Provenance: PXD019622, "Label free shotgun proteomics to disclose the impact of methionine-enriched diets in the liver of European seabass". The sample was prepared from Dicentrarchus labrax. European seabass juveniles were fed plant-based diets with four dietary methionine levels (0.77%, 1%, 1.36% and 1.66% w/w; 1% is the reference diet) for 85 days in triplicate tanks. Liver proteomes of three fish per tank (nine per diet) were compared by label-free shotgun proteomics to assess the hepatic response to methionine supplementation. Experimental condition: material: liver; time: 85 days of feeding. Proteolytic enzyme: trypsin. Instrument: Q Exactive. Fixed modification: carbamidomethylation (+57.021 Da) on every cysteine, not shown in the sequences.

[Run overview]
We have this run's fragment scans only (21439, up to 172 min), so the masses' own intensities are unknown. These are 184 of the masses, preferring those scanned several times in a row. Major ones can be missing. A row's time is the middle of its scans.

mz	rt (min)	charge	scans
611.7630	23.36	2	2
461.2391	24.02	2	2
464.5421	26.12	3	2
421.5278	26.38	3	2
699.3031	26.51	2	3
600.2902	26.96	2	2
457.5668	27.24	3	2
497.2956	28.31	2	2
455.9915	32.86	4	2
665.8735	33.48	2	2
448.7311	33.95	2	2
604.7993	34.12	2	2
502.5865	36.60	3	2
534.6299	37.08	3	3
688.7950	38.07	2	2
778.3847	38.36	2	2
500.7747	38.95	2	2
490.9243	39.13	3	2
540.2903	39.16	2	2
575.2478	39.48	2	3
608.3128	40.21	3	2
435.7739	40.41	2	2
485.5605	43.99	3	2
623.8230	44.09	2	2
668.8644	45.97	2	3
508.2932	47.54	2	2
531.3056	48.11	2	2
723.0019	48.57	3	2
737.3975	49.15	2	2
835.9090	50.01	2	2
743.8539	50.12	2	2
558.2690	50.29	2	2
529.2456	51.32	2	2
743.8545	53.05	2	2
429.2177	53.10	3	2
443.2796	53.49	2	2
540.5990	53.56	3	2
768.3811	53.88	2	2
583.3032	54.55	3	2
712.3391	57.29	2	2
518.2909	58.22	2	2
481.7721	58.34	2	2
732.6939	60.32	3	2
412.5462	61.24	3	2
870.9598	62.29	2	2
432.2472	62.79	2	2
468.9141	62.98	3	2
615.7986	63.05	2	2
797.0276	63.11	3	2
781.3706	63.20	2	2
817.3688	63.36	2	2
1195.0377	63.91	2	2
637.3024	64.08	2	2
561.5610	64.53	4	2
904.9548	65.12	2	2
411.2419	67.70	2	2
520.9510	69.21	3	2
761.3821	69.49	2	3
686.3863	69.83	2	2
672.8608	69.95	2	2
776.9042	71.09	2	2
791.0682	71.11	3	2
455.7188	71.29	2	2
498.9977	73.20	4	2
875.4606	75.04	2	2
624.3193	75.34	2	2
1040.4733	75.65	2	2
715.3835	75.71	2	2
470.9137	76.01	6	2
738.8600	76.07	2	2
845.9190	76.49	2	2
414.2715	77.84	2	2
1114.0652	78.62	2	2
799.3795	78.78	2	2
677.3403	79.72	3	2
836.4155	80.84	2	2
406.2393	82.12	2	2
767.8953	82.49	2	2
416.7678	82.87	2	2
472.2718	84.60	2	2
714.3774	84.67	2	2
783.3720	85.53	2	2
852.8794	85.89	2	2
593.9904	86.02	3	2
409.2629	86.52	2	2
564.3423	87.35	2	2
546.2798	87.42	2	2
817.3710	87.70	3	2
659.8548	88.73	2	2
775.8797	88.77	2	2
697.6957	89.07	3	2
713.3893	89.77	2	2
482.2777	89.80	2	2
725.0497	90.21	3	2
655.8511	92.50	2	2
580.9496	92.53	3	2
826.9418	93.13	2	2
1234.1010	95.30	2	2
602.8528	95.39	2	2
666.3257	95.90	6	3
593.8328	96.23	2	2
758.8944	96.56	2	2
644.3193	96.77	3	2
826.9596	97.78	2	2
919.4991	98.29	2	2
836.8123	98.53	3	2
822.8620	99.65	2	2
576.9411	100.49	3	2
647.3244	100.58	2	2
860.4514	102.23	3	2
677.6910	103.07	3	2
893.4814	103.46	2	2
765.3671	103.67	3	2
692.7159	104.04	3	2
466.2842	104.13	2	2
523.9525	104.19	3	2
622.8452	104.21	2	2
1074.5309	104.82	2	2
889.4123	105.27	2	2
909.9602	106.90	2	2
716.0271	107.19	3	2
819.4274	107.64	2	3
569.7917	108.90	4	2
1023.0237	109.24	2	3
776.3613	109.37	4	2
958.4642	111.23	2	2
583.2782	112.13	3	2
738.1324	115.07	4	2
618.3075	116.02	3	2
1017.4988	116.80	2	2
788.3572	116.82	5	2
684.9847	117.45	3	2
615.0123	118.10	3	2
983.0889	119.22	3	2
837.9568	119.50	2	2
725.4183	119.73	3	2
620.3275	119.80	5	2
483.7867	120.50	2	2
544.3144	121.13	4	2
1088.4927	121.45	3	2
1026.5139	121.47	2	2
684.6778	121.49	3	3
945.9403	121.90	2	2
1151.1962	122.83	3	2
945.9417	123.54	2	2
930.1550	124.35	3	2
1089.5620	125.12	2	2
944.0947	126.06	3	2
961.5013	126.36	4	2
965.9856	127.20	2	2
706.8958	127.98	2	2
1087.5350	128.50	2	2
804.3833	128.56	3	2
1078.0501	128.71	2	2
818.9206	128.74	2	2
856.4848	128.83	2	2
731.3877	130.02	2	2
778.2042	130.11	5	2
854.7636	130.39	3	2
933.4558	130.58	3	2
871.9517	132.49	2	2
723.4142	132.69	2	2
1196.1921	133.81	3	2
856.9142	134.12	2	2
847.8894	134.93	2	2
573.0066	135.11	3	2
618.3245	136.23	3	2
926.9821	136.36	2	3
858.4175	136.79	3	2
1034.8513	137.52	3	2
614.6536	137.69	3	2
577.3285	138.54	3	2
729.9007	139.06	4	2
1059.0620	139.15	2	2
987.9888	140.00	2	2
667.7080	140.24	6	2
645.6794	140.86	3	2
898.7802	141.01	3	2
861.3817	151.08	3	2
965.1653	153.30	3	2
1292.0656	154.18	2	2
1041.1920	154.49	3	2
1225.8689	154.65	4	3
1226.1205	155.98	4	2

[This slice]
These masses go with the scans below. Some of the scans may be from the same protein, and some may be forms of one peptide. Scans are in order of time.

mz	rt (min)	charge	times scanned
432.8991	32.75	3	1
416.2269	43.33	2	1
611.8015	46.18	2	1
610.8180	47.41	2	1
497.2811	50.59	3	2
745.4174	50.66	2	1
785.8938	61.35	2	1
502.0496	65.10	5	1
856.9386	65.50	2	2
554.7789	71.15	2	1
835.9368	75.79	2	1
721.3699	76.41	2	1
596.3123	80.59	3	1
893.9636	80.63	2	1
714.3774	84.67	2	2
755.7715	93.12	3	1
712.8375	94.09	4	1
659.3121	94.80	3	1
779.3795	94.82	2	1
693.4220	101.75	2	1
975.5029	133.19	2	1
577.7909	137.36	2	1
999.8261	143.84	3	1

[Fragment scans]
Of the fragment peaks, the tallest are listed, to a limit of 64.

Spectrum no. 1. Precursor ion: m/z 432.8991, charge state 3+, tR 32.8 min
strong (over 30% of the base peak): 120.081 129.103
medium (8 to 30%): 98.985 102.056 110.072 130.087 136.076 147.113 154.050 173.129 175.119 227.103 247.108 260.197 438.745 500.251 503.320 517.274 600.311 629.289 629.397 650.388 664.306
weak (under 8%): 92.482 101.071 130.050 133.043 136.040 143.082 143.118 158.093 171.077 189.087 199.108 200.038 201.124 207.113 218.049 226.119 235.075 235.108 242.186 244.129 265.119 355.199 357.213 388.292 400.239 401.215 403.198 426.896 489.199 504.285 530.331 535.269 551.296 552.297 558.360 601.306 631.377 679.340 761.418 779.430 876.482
Peptide: EYKPEFDKLK
Est. probability: 99%
Protein: Isocitrate dehydrogenase [NADP] (LOC127351665, A0A8P4KP57)
Assignments:
- y1-18, 129.103
- imm F, 120.081
- y1, 147.113
- imm Y, 136.076
- a1, 102.056
- b4-18, 500.251
- y1-17, 130.087
- y4, 503.320
- y2, 260.197
- b5-18, 629.289
- y7^2+, 438.745
- y5, 650.388
- y3, 388.292
- prec-18^3+, 426.896
- int(PEFD), 489.199
- a2, 265.119
- y7, 876.482
- int(DKL), 357.213
- b3-18, 403.198
- y6-18, 761.418
- int(FDKL), 504.285
- y6, 779.430
- int(KPE), 355.199
- y2-18, 242.186

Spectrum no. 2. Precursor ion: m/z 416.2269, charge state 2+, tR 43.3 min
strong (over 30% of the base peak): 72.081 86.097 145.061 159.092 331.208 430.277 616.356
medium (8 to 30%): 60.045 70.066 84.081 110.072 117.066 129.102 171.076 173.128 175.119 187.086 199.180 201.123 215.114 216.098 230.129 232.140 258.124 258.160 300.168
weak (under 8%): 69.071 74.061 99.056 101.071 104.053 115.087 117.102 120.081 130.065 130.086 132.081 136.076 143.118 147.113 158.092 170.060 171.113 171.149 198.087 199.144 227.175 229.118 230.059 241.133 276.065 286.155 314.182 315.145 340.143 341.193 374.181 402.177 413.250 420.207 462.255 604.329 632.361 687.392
Peptide: SGAWVVGR
Est. probability: 99%
Protein: Flavin-containing monooxygenase (LOC127350579, A0A8C4DPE2)
Assignments:
- y4, 430.277
- imm W, 159.092
- b2, 145.061
- imm V, 72.081
- y3, 331.208
- y5, 616.356
- y1, 175.119
- b3, 216.098
- y2, 232.140
- int(AW), 258.124
- a1, 60.045
- y5-17^2+, 300.168
- a2, 117.066
- y2-17, 215.114
- int(WV-28), 258.160
- int(AW-28), 230.129
- b4, 402.177
- a4, 374.181
- y1-17, 158.092
- int(WV), 286.155
- y3-17, 314.182
- y6, 687.392
- b3-18, 198.087
- int(VV), 199.144
- int(GAW), 315.145
- int(VV-28), 171.149
- y4-17, 413.250

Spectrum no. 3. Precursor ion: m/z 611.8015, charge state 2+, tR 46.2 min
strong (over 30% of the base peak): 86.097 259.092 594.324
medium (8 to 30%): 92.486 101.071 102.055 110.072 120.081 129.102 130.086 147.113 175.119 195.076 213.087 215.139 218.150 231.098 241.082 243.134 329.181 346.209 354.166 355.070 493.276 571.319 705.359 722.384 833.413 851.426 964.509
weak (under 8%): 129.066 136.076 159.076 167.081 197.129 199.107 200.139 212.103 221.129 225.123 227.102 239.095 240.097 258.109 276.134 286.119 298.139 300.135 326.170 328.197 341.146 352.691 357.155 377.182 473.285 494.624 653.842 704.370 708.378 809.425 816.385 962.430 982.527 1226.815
Peptide: EELEQTFQAK
Est. probability: 99%
Protein: Lamin B2 (lmnb2, A0A8C4HKN0)
Assignments:
- imm L/I, 86.097
- y5, 594.324
- b2, 259.092
- a2, 231.098
- y7, 851.426
- y4, 493.276
- y6, 722.384
- imm F, 120.081
- b2-18, 241.082
- a1, 102.055
- y2, 218.150
- y1-18, 129.102
- b3-18, 354.166
- y3, 346.209
- int(EL), 243.134
- y1, 147.113
- y3-17, 329.181
- y6-17, 705.359
- imm Q, 101.071
- int(EL-28), 215.139
- y8, 964.509
- y1-17, 130.086
- y7-18, 833.413
- y6-18, 704.370
- int(EQ-18), 240.097
- y3-18, 328.197
- int(EL-18), 225.123
- int(EQ), 258.109
- y6-18^2+, 352.691
- int(FQ), 276.134
- int(QTF), 377.182
- y2-18, 200.139

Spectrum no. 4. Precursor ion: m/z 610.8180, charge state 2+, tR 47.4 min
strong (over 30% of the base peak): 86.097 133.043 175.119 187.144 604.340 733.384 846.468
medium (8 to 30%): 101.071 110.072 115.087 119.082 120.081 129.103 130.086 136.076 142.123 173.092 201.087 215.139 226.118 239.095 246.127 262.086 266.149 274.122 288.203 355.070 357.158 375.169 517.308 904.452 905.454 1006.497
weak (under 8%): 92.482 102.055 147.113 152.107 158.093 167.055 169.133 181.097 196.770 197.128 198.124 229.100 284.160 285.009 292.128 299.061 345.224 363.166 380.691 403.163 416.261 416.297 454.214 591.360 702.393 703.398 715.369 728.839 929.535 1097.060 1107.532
Peptide: LTCLESTQLR
Est. probability: 99%
Protein: coagulation factor Xa (A0A8C4HAE4)
Assignments:
- imm L/I, 86.097
- y6, 733.384
- y5, 604.340
- y7, 846.468
- imm C(cam), 133.043
- y1, 175.119
- a2, 187.144
- y8, 1006.497
- int(CL-28), 246.127
- b3-18, 357.158
- b2, 215.139
- imm Q, 101.071
- y4, 517.308
- int(TC), 262.086
- b3, 375.169
- y2, 288.203
- int(CL), 274.122
- imm E, 102.055
- int(CLE), 403.163
- y3, 416.261
- b2-18, 197.128
- y6-18, 715.369
- y1-17, 158.093

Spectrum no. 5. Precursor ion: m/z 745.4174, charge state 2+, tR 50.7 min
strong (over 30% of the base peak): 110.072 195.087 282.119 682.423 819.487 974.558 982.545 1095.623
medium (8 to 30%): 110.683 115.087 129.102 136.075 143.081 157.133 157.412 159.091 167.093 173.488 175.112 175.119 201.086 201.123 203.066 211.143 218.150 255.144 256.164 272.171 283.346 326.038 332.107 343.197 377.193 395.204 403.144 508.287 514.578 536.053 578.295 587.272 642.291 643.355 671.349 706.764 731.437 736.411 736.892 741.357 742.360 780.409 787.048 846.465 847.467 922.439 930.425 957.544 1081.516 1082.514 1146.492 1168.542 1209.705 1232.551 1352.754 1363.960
Peptide: HGSIIYHPSLLPR
Est. probability: 99%
Protein: 10-formyltetrahydrofolate dehydrogenase (aldh1l1, A0A8P4KKV0)
Assignments:
- y6, 682.423
- imm H, 110.072
- y8, 982.545
- y7, 819.487
- b2, 195.087
- b3, 282.119
- y9, 1095.623
- int(SI), 201.123
- y12, 1352.754
- b5, 508.287
- y2, 272.171
- b4, 395.204
- b6, 671.349
- y1, 175.119
- y2-17, 255.144
- b4-18, 377.193
- prec-18^2+, 736.411
- int(LP), 211.143
- imm Y, 136.075
- a2, 167.093
- a6, 643.355
Apparently also in the isolation window: AALSGTGGMVGYGM[Oxidation]AK, 2+, precursor 743.85. Ions: b2 143.081, y2 218.150, b3 256.164, b4 343.197, y6 642.291, y7 741.357

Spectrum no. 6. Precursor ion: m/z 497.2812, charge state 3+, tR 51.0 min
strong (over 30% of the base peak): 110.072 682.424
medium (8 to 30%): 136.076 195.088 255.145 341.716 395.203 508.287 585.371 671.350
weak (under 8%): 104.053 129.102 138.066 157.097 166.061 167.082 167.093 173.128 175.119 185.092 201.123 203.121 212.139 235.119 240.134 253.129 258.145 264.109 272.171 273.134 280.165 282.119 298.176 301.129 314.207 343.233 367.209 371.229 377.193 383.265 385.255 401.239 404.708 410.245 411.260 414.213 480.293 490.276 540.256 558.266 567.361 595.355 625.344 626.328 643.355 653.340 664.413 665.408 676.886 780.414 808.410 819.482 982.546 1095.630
The same neutral mass as scan 5, at another charge and at about the same time. The peaks in common include that scan's b5, b6, y1, y2, y6, y7, y8 and y9.
Peptide: HGSIIYHPSLLPR
Est. probability: 99%
Protein: 10-formyltetrahydrofolate dehydrogenase (aldh1l1, A0A8P4KKV0)
Assignments:
- imm H, 110.072
- y6, 682.424
- y5, 585.371
- b6, 671.350
- b5, 508.287
- b2, 195.088
- y2-17, 255.145
- imm Y, 136.076
- b4, 395.203
- y6^2+, 341.716
- a6, 643.355
- y2, 272.171
- y7, 819.482
- b6-18, 653.340
- b3, 282.119
- int(PSL), 298.176
- y8, 982.546
- a5, 480.293
- int(PS), 185.092
- int(YH), 301.129
- y3, 385.255
- a7, 780.414
- y6-18, 664.413
- int(PS-28), 157.097
- int(GSI), 258.145
- int(GSI-18), 240.134
- b4-18, 377.193
- int(PSL-18), 280.165
- y1, 175.119
- a4, 367.209
- int(HP), 235.119
- int(GSII), 371.229
- b7, 808.410
- int(YH-28), 273.134
- y7-18^2+, 401.239
- b5-18, 490.276
- a2, 167.093
- y7^2+, 410.245
- b7^2+, 404.708
- int(PSLL), 411.260
- int(SI-28), 173.128
- int(IYH), 414.213
- b3-18, 264.109
- y5-18, 567.361
- y9, 1095.630
- int(PS-18), 167.082
- int(SI), 201.123
- int(SII), 314.207
- y12^2+, 676.886

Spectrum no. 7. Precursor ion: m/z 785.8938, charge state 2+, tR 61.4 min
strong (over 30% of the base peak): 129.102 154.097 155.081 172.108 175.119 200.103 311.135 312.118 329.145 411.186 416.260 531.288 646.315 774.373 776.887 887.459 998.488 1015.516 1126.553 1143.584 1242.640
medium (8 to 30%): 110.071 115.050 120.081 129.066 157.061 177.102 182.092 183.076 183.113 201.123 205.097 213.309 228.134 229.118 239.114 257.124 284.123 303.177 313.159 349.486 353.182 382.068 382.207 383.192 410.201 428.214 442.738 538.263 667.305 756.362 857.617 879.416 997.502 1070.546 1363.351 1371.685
Peptide: QAEVQQLQDDIQR
Est. probability: 99%
Protein: Uncharacterized protein (A0A8P4KK09)
Assignments:
- y6, 774.373
- prec-18^2+, 776.887
- y7, 887.459
- y8, 1015.516
- y9, 1143.584
- b3, 329.145
- y5, 646.315
- b2, 200.103
- b3-17, 312.118
- y9-17, 1126.553
- y1, 175.119
- y3, 416.260
- a2, 172.108
- y4, 531.288
- y8-17, 998.488
- b3-18, 311.135
- y10, 1242.640
- b4-17, 411.186
- b2-18, 182.092
- y2, 303.177
- b4-18, 410.201
- int(QQ), 257.124
- b4, 428.214
- int(VQ), 228.134
- y11, 1371.685
- b2-17, 183.076
- y8-18, 997.502
- int(EV-28), 201.123
- y6-18, 756.362
- b6-17, 667.305
- b5-18, 538.263
- int(EV), 229.118

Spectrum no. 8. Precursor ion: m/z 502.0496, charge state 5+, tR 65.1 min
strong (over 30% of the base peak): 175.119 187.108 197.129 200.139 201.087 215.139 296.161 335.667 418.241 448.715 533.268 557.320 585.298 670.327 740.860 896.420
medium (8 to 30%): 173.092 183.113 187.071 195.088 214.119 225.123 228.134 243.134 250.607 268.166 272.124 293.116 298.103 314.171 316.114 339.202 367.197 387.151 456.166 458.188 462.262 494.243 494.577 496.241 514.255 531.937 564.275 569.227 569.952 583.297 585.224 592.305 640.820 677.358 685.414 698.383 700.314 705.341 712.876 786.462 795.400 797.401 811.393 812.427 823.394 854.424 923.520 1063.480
Peptide: EIAAEADVNLAELRDPEHDKDR
Est. probability: 99%
Protein: Cytochrome b-c1 complex subunit Rieske, mitochondrial (uqcrfs1, A0A8C4HR65)
Assignments:
- y7^2+, 448.715
- y12^2+, 740.860
- y1, 175.119
- b3-18, 296.161
- int(NL-28), 200.139
- y3, 418.241
- y5, 670.327
- a2, 215.139
- y5^2+, 335.667
- y7, 896.420
- int(AE), 201.087
- y4, 533.268
- y10^2+, 640.820
- b4-18, 367.197
- y11^2+, 705.341
- int(AAE), 272.124
- b16^2+, 854.424
- b7, 700.314
- y13^2+, 797.401
- int(AE-28), 173.092
- b5, 514.255
- b3, 314.171
- y12^3+ 13C, 494.577
- y13^3+, 531.937
- int(VN), 214.119
- y12^3+, 494.243
- int(NL), 228.134
- b2, 243.134
- b5-18, 496.241
- b2-18, 225.123
- int(AEAD), 387.151
- y14^3+, 569.952
- int(EAD), 316.114
- int(EAD-18), 298.103
- int(AD), 187.071
Apparently also in the isolation window: HGM[Oxidation]WGAGLEMHTKPWVR, 4+, precursor 503.00. Ions: b2 195.088, y4 557.320, b5 585.224, y5 685.414, y6 786.462, y7 923.520

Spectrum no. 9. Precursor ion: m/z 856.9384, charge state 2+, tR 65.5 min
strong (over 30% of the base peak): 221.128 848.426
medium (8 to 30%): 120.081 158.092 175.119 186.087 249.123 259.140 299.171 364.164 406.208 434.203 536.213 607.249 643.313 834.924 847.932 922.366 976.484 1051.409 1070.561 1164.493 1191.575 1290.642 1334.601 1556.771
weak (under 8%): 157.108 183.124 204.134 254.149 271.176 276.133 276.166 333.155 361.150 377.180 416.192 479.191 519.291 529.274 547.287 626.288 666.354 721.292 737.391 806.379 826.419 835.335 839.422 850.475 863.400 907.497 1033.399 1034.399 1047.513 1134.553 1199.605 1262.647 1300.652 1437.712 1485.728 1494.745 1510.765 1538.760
Peptide: RANATEYGLASGVFTR
Est. probability: 99%
Protein: 10-formyltetrahydrofolate dehydrogenase (aldh1l1, A0A8P4KKV0)
Assignments:
- prec-17^2+, 848.426
- y1, 175.119
- imm F, 120.081
- prec-18^2+, 847.932
- y10, 1070.561
- b6, 643.313
- int(AN), 186.087
- b12, 1191.575
- b13, 1290.642
- y15, 1556.771
- y2-17, 259.140
- y3-17, 406.208
- y1-17, 158.092
- b9, 976.484
- y9, 907.497
- a13, 1262.647
- b8, 863.400
- b15, 1538.760
- y14, 1485.728
- b14, 1437.712
- y1-18, 157.108
- b10, 1047.513
- b11, 1134.553
- y12, 1300.652
- y11, 1199.605
- y7, 737.391
- a15, 1510.765
- y6, 666.354
- y8, 850.475
- b7, 806.379
- b6-17, 626.288
- y2, 276.166
Apparently also in the isolation window: TFQGILESNNAGDCGK, 2+, precursor 855.89. Ions: y2 204.134, b2 249.123, y3 364.164, b3 377.180, b4 434.203, y4 479.191, y5 536.213, b5 547.287, y6 607.249, y7 721.292, y8 835.335, y9 922.366, y10 1051.409, y11 1164.493, y13 1334.601

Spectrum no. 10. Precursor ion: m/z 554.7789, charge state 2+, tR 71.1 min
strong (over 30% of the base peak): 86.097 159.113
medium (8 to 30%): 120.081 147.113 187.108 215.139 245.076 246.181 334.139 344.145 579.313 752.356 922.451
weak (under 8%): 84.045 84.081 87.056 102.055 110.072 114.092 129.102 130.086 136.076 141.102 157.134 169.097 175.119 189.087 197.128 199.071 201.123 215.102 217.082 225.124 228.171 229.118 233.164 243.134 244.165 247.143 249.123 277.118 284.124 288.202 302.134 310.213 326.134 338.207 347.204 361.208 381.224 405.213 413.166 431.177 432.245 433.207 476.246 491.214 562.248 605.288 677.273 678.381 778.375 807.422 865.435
Peptide: SVDEVFADVK
Est. probability: 99%
Protein: UMP-CMP kinase (CMPK1, A0A8P4K2R7)
Assignments:
- a2, 159.113
- b2, 187.108
- int(DE), 245.076
- y2, 246.181
- y8, 922.451
- y5, 579.313
- int(VDE), 344.145
- imm F, 120.081
- int(FAD), 334.139
- y1, 147.113
- b3, 302.134
- y1-18, 129.102
- y4, 432.245
- y6, 678.381
- int(DE-28), 217.082
- y3, 361.208
- imm K-17, 84.081
- int(VFAD), 433.207
- int(EV-28), 201.123
- y7, 807.422
- b4, 431.177
- y1-17, 130.086
- b4-18, 413.166
- imm E-18, 84.045
- b3-18, 284.124
- int(DEVF), 491.214
- imm E, 102.055
- int(VF), 247.143
- int(EV), 229.118
- int(VD), 215.102
- b2-18, 169.097
- y2-18, 228.171
- int(VDE-18), 326.134
Apparently also in the isolation window: ELIFEETAR, 2+, precursor 554.29. Ions: y1 175.119, b2 243.134, y3 347.204, y4 476.246, y5 605.288, y6 752.356, y7 865.435

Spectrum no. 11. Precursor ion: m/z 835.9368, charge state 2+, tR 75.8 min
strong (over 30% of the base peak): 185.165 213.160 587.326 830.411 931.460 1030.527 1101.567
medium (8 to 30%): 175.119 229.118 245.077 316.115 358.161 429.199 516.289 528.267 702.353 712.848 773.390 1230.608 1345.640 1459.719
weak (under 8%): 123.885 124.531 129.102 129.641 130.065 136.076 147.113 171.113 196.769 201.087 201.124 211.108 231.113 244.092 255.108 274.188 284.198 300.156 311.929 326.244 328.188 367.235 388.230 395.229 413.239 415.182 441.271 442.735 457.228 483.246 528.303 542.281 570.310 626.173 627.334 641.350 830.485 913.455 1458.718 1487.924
Peptide: LVLDEAVTGADAQNVR
Est. probability: 99%
Protein: Anamorsin (CIAPIN1, A0A8C4EU86)
Assignments:
- y9, 931.460
- y8, 830.411
- b2, 213.160
- y10, 1030.527
- y5, 587.326
- a2, 185.165
- y11, 1101.567
- int(DEA), 316.115
- y13, 1345.640
- int(LDEA), 429.199
- y12, 1230.608
- int(LDE), 358.161
- int(LD), 229.118
- y7, 773.390
- y6, 702.353
- y1, 175.119
- int(DE), 245.077
- y14 13C, 1459.719
- y4, 516.289
- b6, 641.350
- int(DEAV), 415.182
- y14, 1458.718
- int(EAV), 300.156
- int(EA), 201.087
- y9-18^2+, 457.228
- int(VT), 201.124
- y9-18, 913.455
- y11-18^2+, 542.281
- y2, 274.188
- b5, 570.310
- y3, 388.230
- b4, 441.271
- b3, 326.244
- int(AV), 171.113
- int(VLD), 328.188
- int(GAD), 244.092

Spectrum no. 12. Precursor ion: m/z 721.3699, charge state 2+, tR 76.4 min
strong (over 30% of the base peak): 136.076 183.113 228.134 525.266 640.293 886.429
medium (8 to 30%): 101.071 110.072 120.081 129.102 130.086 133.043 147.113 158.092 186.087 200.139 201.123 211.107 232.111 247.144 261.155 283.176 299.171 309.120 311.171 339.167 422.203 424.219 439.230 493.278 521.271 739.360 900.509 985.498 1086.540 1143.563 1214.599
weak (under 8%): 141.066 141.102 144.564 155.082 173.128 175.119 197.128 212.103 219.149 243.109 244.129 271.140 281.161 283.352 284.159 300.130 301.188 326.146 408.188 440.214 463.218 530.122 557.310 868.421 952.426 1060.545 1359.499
Peptide: LNAGTVFVN[Deamidated]TYNK
Est. probability: 99%
Protein: 10-formyltetrahydrofolate dehydrogenase (aldh1l1, A0A8P4KKV0)
Assignments:
- b2, 228.134
- y7, 886.429
- int(TV-18), 183.113
- y5, 640.293
- imm Y, 136.076
- y4, 525.266
- y8, 985.498
- y10, 1143.563
- b2-17, 211.107
- y2, 261.155
- y1-18, 129.102
- y3, 424.219
- y6, 739.360
- y1, 147.113
- int(NA), 186.087
- imm F, 120.081
- a2, 200.139
- y11, 1214.599
- b3, 299.171
- int(NA-28), 158.092
- y1-17, 130.086
- b4-17, 339.167
- y9, 1086.540
- int(TV), 201.123
- b5-18, 439.230
- int(VF), 247.144
- y2-17, 244.129
- int(VF-28), 219.149
- int(NAG), 243.109
- int(FVN[Deamidated]T), 463.218
- b3-18, 281.161
- int(TV-28), 173.128
- y7-18, 868.421
- b5-17, 440.214

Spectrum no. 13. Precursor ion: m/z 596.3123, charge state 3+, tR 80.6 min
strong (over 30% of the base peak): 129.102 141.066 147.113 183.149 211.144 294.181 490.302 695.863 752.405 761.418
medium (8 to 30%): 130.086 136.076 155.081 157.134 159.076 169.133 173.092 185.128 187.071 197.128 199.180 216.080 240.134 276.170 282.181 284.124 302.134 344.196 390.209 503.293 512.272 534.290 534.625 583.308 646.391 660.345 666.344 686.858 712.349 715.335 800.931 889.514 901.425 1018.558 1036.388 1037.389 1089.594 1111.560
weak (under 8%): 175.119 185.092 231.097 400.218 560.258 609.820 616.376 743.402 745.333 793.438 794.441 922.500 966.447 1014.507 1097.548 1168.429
Peptide: ADPLATEAEKDGVPVFK
Est. probability: 99%
Protein: 10-formyltetrahydrofolate dehydrogenase (aldh1l1, A0A8P4KKV0)
Assignments:
- int(PL-28), 183.149
- y4, 490.302
- y2, 294.181
- y1-18, 129.102
- y13^2+, 695.863
- int(PL), 211.144
- y1, 147.113
- y7, 761.418
- y14^2+, 752.405
- y1-17, 130.086
- a2, 159.076
- y6, 646.391
- b2, 187.071
- int(PLA), 282.181
- y15^3+ 13C, 534.625
- y3^2+, 197.128
- y15^3+, 534.290
- b3, 284.124
- y12^2+, 660.345
- y8, 889.514
- y15^2+, 800.931
- int(AT-18), 155.081
- y10, 1089.594
- y2-18, 276.170
- y9, 1018.558
- y13-18^2+, 686.858
- int(AT), 173.092
- int(ATE), 302.134
- int(PVF), 344.196
- int(LA-28), 157.134
- int(PLATE), 512.272
- int(LA), 185.128
- int(PLATEA), 583.308
- y11^2+, 609.820
- int(KDGV), 400.218
- int(TE), 231.097
- y7-18, 743.402

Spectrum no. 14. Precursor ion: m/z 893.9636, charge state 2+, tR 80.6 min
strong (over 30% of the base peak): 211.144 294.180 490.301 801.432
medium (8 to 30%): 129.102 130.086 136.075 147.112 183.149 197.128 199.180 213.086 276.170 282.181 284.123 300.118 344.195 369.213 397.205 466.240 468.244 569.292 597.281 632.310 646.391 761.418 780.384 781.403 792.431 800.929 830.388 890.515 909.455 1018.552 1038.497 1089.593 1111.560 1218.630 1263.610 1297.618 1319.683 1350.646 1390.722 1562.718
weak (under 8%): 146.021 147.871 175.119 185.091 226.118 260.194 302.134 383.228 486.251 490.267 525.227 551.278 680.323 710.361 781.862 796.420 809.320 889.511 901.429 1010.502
Same neutral mass as scan 13, at another charge and at about the same time. The peaks in common include that scan's y2, y4, y6, y7, y8, y9, y10 and y15^2+.
Peptide: ADPLATEAEKDGVPVFK
Est. probability: 99%
Protein: 10-formyltetrahydrofolate dehydrogenase (aldh1l1, A0A8P4KKV0)
Assignments:
- y4, 490.301
- y2, 294.180
- int(PL), 211.144
- b3, 284.123
- int(PL-28), 183.149
- int(PLA), 282.181
- y1, 147.112
- y1-18, 129.102
- y10, 1089.593
- y6, 646.391
- b5, 468.244
- y12, 1319.683
- y11, 1218.630
- y15^2+, 800.929
- y13, 1390.722
- int(DP), 213.086
- int(VP), 197.128
- b13, 1297.618
- y2-18, 276.170
- b4, 397.205
- y9, 1018.552
- y1-17, 130.086
- a4, 369.213
- y7, 761.418
- b6, 569.292
- int(PVF), 344.195
- y8, 889.511
- int(PLAT), 383.228
- b7-18, 680.323
- int(ATE), 302.134
- int(DP-28), 185.091
- b6-18, 551.278

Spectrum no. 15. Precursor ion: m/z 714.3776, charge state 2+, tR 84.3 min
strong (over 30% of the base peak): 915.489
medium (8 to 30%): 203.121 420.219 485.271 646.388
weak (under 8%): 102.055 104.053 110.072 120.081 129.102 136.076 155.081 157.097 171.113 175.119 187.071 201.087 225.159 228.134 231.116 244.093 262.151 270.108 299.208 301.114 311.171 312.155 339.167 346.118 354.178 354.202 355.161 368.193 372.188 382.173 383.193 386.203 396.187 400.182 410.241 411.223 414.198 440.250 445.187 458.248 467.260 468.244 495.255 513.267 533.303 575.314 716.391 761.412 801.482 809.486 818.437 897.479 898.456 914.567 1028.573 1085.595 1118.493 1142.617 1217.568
Peptide: VGEGGLPGDLIGTSR
Est. probability: 99%
Protein: Flavin-containing monooxygenase (LOC127350579, A0A8C4DPE2)
Assignments:
- y9, 915.489
- y6, 646.388
- a6, 485.271
- y4, 420.219
- y12, 1142.617
- b6-18, 495.255
- int(GEG), 244.093
- b2, 157.097
- y8, 818.437
- a2, 129.102
- y1, 175.119
- int(GE), 187.071
- y5, 533.303
- int(GGL), 228.134
- y9^2+, 458.248
- int(GEGG), 301.114
- imm E, 102.055
- int(LPGD), 383.193
- y11, 1085.595
- b6, 513.267
- y10, 1028.573
- int(PGD), 270.108
- a5, 372.188
- y9-17, 898.456
- y9-18, 897.479
- b5, 400.182
- int(GL), 171.113
- y7, 761.412
- y2, 262.151
- b5-18, 382.173
- int(PG), 155.081

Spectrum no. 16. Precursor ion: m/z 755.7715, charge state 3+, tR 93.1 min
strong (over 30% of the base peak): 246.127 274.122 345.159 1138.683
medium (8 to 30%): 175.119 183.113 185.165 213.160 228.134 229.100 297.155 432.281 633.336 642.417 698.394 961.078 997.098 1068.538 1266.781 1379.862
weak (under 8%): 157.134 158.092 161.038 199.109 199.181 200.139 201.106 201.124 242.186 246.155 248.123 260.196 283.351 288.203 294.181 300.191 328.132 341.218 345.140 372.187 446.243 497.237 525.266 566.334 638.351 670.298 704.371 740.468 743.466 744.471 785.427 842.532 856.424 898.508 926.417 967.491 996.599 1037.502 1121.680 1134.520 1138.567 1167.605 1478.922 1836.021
Peptide: CLAAGNTVVLKPAQVTPLTALK
Est. probability: 99%
Protein: 10-formyltetrahydrofolate dehydrogenase (aldh1l1, A0A8P4KKV0)
Assignments:
- a2, 246.127
- y11, 1138.683
- b3, 345.159
- b2, 274.122
- y6, 642.417
- y12, 1266.781
- int(VL), 213.160
- int(TV-18), 183.113
- int(VL-28), 185.165
- y13, 1379.862
- int(PAQ), 297.155
- y19^2+, 961.078
- y4, 432.281
- y20^2+ 13C, 997.098
- int(QV), 228.134
- y14, 1478.922
- int(QV-28), 200.139
- y2-18, 242.186
- y2, 260.196
- int(TV), 201.124
- y8, 842.532
- y7, 743.466
- y20^2+, 996.599
- int(TVV), 300.191
- b7-18, 670.298
- int(GNTV), 372.187
- int(TP), 199.109

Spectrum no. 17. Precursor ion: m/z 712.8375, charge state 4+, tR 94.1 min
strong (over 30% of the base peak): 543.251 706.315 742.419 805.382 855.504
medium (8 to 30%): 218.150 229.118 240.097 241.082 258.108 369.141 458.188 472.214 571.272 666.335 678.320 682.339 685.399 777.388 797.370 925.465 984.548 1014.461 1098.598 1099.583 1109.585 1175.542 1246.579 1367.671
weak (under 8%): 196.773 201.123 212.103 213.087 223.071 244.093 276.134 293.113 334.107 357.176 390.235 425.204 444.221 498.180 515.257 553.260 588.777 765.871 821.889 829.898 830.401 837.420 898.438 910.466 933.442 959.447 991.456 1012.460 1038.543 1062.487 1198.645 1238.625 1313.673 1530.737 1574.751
Peptide: EQPAFQYSSHVSLQAPSGHMWGTFR
Est. probability: 90%
Protein: Polymerase delta-interacting protein 2 (poldip2, A0A8P4GF68)
Assignments:
- y6, 797.370
- y10, 1175.542
- b2-18, 240.097
- b2-17, 241.082
- b2, 258.108
- y5, 666.335
- y11, 1246.579
- y14, 1574.751
- y8, 991.456
- y15^2+, 837.420

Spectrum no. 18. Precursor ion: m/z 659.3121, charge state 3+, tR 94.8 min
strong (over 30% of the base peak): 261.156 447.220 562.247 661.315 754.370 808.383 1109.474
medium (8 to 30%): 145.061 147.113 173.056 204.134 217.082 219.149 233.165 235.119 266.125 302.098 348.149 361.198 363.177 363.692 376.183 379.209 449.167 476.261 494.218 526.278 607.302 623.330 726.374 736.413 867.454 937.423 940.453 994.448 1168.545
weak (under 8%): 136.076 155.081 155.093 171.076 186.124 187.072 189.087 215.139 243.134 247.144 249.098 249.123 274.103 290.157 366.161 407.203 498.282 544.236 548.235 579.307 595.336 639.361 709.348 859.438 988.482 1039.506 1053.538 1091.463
Peptide: MPHQLFIN[Deamidated]GEFVDADGGK
Est. probability: 99%
Protein: 10-formyltetrahydrofolate dehydrogenase (aldh1l1, A0A8P4KKV0)
Assignments:
- y6, 562.247
- y7, 661.315
- y3, 261.156
- y8, 808.383
- y5, 447.220
- b6, 754.370
- y11, 1109.474
- int(N[Deamidated]GE), 302.098
- int(HQ), 266.125
- y4, 376.183
- b5, 607.302
- int(PHQLF), 623.330
- b7, 867.454
- int(PH), 235.119
- int(FV-28), 219.149
- int(HQLF), 526.278
- int(PHQ), 363.177
- int(HQL), 379.209
- y10, 994.448
- b4, 494.218
- int(PHQL), 476.261
- y1, 147.113
- b3-18, 348.149
- b10, 1168.545
- y2, 204.134
- int(PHQLFI), 736.413
- int(N[Deamidated]G), 173.056
- int(N[Deamidated]G-28), 145.061
- a6, 726.374
- y9, 937.423
- int(N[Deamidated]GEF), 449.167
- b3, 366.161
- int(FV), 247.144
- int(GE), 187.072
- y6-18, 544.236
- y2-18, 186.124
- b9, 1039.506
- y11-18, 1091.463
- a5, 579.307

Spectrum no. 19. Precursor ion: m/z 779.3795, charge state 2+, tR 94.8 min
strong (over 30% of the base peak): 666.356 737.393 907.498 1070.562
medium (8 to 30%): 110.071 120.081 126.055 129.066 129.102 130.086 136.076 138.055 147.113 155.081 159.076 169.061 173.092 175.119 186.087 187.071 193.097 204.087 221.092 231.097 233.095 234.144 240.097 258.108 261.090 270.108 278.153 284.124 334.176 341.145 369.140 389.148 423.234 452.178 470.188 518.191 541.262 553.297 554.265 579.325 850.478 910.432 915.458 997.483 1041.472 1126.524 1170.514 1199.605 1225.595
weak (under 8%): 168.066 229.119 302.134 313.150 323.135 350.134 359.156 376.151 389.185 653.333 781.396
Compared with scan 9, this peptide measures about 155.12 Da lighter. Shared peaks include scan 9's y1, y6, y7, y8, y9, y10 and y11.
Peptide: AN[Deamidated]ATEYGLASGVFTR
Est. probability: 98%
Protein: 10-formyltetrahydrofolate dehydrogenase (aldh1l1, A0A8P4KKV0)
Assignments:
- y9, 907.498
- y10, 1070.562
- y7, 737.393
- y6, 666.356
- y8, 850.478
- b2, 187.071
- b3, 258.108
- y11, 1199.605
- imm F, 120.081
- y5, 579.325
- imm Y, 136.076
- b4-18, 341.145
- int(YG), 221.092
- y1, 175.119
- int(YGL), 334.176
- int(YG-28), 193.097
- y3, 423.234
- b5-18, 470.188
- b3-18, 240.097
- int(TE), 231.097
- int(ATE-18), 284.124
- b2-18, 169.061
- int(AT), 173.092
- int(AT-18), 155.081
- a2, 159.076
- int(EYG), 350.134
- b4, 359.156
- int(ATE), 302.134

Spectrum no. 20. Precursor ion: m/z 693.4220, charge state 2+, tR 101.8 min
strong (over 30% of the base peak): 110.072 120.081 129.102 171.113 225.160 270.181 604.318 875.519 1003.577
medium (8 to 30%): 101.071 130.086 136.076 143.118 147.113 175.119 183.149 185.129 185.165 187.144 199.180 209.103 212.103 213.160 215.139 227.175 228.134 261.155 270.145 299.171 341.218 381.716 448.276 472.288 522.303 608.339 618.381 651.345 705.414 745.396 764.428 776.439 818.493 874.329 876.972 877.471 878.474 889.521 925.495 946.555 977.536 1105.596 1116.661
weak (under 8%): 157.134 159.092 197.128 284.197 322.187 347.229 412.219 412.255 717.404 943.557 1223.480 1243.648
Peptide: VAVIGAGISGLTSIK
Est. probability: 99%
Protein: Flavin-containing monooxygenase (LOC127350579, A0A8C4DPE2)
Assignments:
- b2, 171.113
- y11, 1003.577
- b3, 270.181
- y9, 875.519
- y1-18, 129.102
- y7, 705.414
- a2, 143.118
- y12, 1116.661
- y10, 946.555
- int(IGAG), 299.171
- y1-17, 130.086
- y4, 448.276
- y1, 147.113
- y6, 618.381
- int(AVIG), 341.218
- y8, 818.493
- y3, 347.229
- int(AVI), 284.197
Apparently also in the isolation window: IIPPGSGIVHQVNLEYLAR, 3+, precursor 692.72. Ions: y1 175.119, b2 227.175, y4 522.303, y5 651.345, y6 764.428, y7 878.474, y8 977.536, y9 1105.596

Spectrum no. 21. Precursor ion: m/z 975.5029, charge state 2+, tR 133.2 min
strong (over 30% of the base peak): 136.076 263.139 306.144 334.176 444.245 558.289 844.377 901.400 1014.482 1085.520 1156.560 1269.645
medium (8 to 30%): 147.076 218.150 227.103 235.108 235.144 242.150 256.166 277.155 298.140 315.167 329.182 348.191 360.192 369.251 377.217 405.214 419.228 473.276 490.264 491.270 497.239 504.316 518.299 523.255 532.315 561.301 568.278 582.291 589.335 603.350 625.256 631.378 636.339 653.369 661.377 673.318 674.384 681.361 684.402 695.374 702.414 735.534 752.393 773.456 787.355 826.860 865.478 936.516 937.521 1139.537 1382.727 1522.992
Peptide: YVAAYLLAALGGNDNPEAK
Est. probability: 99%
Protein: Large ribosomal subunit protein P2 (A0A8C4NVS8)
Assignments:
- y9, 901.400
- y4, 444.245
- y12, 1156.560
- imm Y, 136.076
- y13, 1269.645
- y11, 1085.520
- int(AAY), 306.144
- b3, 334.176
- y8, 844.377
- y10, 1014.482
- y5, 558.289
- b2, 263.139
- a2, 235.144
- y14, 1382.727
- y2, 218.150
- b4, 405.214
- int(AYL), 348.191
- int(AAYL), 419.228
- int(PEA), 298.140
- int(PE), 227.103
- b6, 681.361
- int(LAA), 256.166
- y3-18, 329.182
- b8, 865.478
- a4, 377.217
- y7, 787.355
- int(LLAA), 369.251
- a6, 653.369
- int(AY), 235.108
- int(VAA), 242.150
- int(YL), 277.155
- b5, 568.278
- b9 13C, 937.521
- y6, 673.318
- b9, 936.516
- y12-17, 1139.537

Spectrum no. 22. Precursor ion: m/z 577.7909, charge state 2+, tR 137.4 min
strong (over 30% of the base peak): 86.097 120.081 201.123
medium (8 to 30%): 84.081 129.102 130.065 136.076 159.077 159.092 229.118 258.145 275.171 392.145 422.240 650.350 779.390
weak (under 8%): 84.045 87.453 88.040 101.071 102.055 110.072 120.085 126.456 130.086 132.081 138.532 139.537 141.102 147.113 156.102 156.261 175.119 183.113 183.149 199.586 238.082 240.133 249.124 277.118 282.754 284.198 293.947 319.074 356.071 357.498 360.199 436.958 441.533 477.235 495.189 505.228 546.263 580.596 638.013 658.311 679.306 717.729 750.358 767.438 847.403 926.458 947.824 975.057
Peptide: DIFEDIFQK
Est. probability: 99%
Protein: a variant or close relative of Isocitrate dehydrogenase [NADP] (LOC127351665, A0A8P4KP57)
Assignments:
- a2, 201.123
- imm F, 120.081
- imm L/I, 86.097
- int(FED), 392.145
- b2, 229.118
- y1-18, 129.102
- y3, 422.240
- y5, 650.350
- imm K-17, 84.081
- y2, 275.171
- y6, 779.390
- y2-17, 258.145
- imm E-18, 84.045
- int(FE), 277.118
- a1, 88.040
- int(FE-28), 249.124
- y7, 926.458
- imm Q, 101.071
- y1, 147.113
- a4, 477.235
- y1-17, 130.086
- imm E, 102.055
- b4, 505.228

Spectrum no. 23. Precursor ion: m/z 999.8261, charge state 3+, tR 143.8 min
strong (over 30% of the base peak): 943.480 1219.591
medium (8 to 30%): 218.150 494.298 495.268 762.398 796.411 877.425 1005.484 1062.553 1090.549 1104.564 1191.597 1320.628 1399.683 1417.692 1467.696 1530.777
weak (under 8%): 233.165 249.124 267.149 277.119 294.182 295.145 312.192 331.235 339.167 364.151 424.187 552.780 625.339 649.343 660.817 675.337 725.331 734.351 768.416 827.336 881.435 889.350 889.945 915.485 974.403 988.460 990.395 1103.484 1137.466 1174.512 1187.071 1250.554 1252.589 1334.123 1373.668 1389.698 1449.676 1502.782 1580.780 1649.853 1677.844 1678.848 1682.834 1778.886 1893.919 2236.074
Peptide: [Gln->pyro-Glu]-QVQRPGFFFEPTLFTDVQDHMYIAK
Est. probability: 99%
Protein: 10-formyltetrahydrofolate dehydrogenase (aldh1l1, A0A8P4KKV0)
Assignments:
- b10, 1219.591
- b8, 943.480
- y11, 1320.628
- b9, 1090.549
- b7, 796.411
- y12, 1467.696
- b12, 1417.692
- a10, 1191.597
- b12-18, 1399.683
- b4, 495.268
- b13, 1530.777
- y6, 762.398
- y2, 218.150
- y8, 1005.484
- y7, 877.425
- a9, 1062.553
- y4, 494.298
- int(PTL-18), 294.182
- a13, 1502.782
- b15, 1778.886
- b16, 1893.919
- y3, 331.235
- y5, 625.339
- a8, 915.485
- b14 13C, 1678.848
- y8-17, 988.460
- a12, 1389.698
- int(FE), 277.119
- b14, 1677.844
- y13, 1580.780
- b21^2+, 1252.589
- int(PGFFFE), 725.331
- int(PTL), 312.192
- y12-18, 1449.676
- b15^2+, 889.945
- b20^2+, 1187.071
- b22^2+, 1334.123
- y9^2+, 552.780
- y11^2+, 660.817
- y12^2+, 734.351
- b3, 339.167
- a7, 768.416
- int(FFE), 424.187
- b19, 2236.074
- b6, 649.343
- int(FF), 295.145
- int(FTD), 364.151
- int(PTLFTD), 675.337
- a14, 1649.853
- int(FT), 249.124
- b15-17^2+, 881.435
- int(FF-28), 267.149

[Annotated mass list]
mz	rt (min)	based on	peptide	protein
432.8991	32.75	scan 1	EYKPEFDKLK	Isocitrate dehydrogenase [NADP] (A0A8P4KP57)
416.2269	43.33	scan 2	SGAWVVGR	Flavin-containing monooxygenase (A0A8C4DPE2)
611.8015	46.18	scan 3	EELEQTFQAK	lmnb2
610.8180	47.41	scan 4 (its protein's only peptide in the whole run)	LTCLESTQLR	coagulation factor Xa (A0A8C4HAE4) (rests on one peptide)
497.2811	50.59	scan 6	HGSIIYHPSLLPR	aldh1l1
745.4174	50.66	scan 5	HGSIIYHPSLLPR	aldh1l1
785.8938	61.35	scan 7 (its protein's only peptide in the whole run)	QAEVQQLQDDIQR	Uncharacterized protein (A0A8P4KK09) (rests on one peptide)
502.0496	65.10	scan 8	EIAAEADVNLAELRDPEHDKDR	uqcrfs1
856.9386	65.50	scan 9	RANATEYGLASGVFTR	aldh1l1
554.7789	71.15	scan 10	SVDEVFADVK	CMPK1
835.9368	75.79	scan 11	LVLDEAVTGADAQNVR	CIAPIN1
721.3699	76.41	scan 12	LNAGTVFVN[Deamidated]TYNK	aldh1l1
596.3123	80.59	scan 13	ADPLATEAEKDGVPVFK	aldh1l1
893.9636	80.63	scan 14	ADPLATEAEKDGVPVFK	aldh1l1
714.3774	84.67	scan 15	VGEGGLPGDLIGTSR	Flavin-containing monooxygenase (A0A8C4DPE2)
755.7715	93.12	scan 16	CLAAGNTVVLKPAQVTPLTALK	aldh1l1
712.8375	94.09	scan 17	EQPAFQYSSHVSLQAPSGHMWGTFR	poldip2
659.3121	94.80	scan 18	MPHQLFIN[Deamidated]GEFVDADGGK	aldh1l1
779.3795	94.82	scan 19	AN[Deamidated]ATEYGLASGVFTR	aldh1l1
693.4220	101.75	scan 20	VAVIGAGISGLTSIK	Flavin-containing monooxygenase (A0A8C4DPE2)
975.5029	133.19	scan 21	YVAAYLLAALGGNDNPEAK	Large ribosomal subunit protein P2 (A0A8C4NVS8)
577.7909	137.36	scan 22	DIFEDIFQK	a variant or close relative of Isocitrate dehydrogenase [NADP] (A0A8P4KP57)
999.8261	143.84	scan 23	[Gln->pyro-Glu]-QVQRPGFFFEPTLFTDVQDHMYIAK	aldh1l1

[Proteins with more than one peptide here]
- Scans 1 and 22: 2 peptides of Isocitrate dehydrogenase [NADP] (LOC127351665, A0A8P4KP57) or of its close relatives.
- Scans 2, 15 and 20: 3 peptides of Flavin-containing monooxygenase (LOC127350579, A0A8C4DPE2). These scans cover residues 5-19 and 217-239 of its 557 residues.
- Scans 5, 6, 9, 12, 13, 14, 16, 18, 19 and 23: 8 peptides of 10-formyltetrahydrofolate dehydrogenase (aldh1l1, A0A8P4KKV0). These scans cover residues 39-55, 100-112, 419-436, 586-607, 777-801, 825-840 and 852-864 of its 901 residues.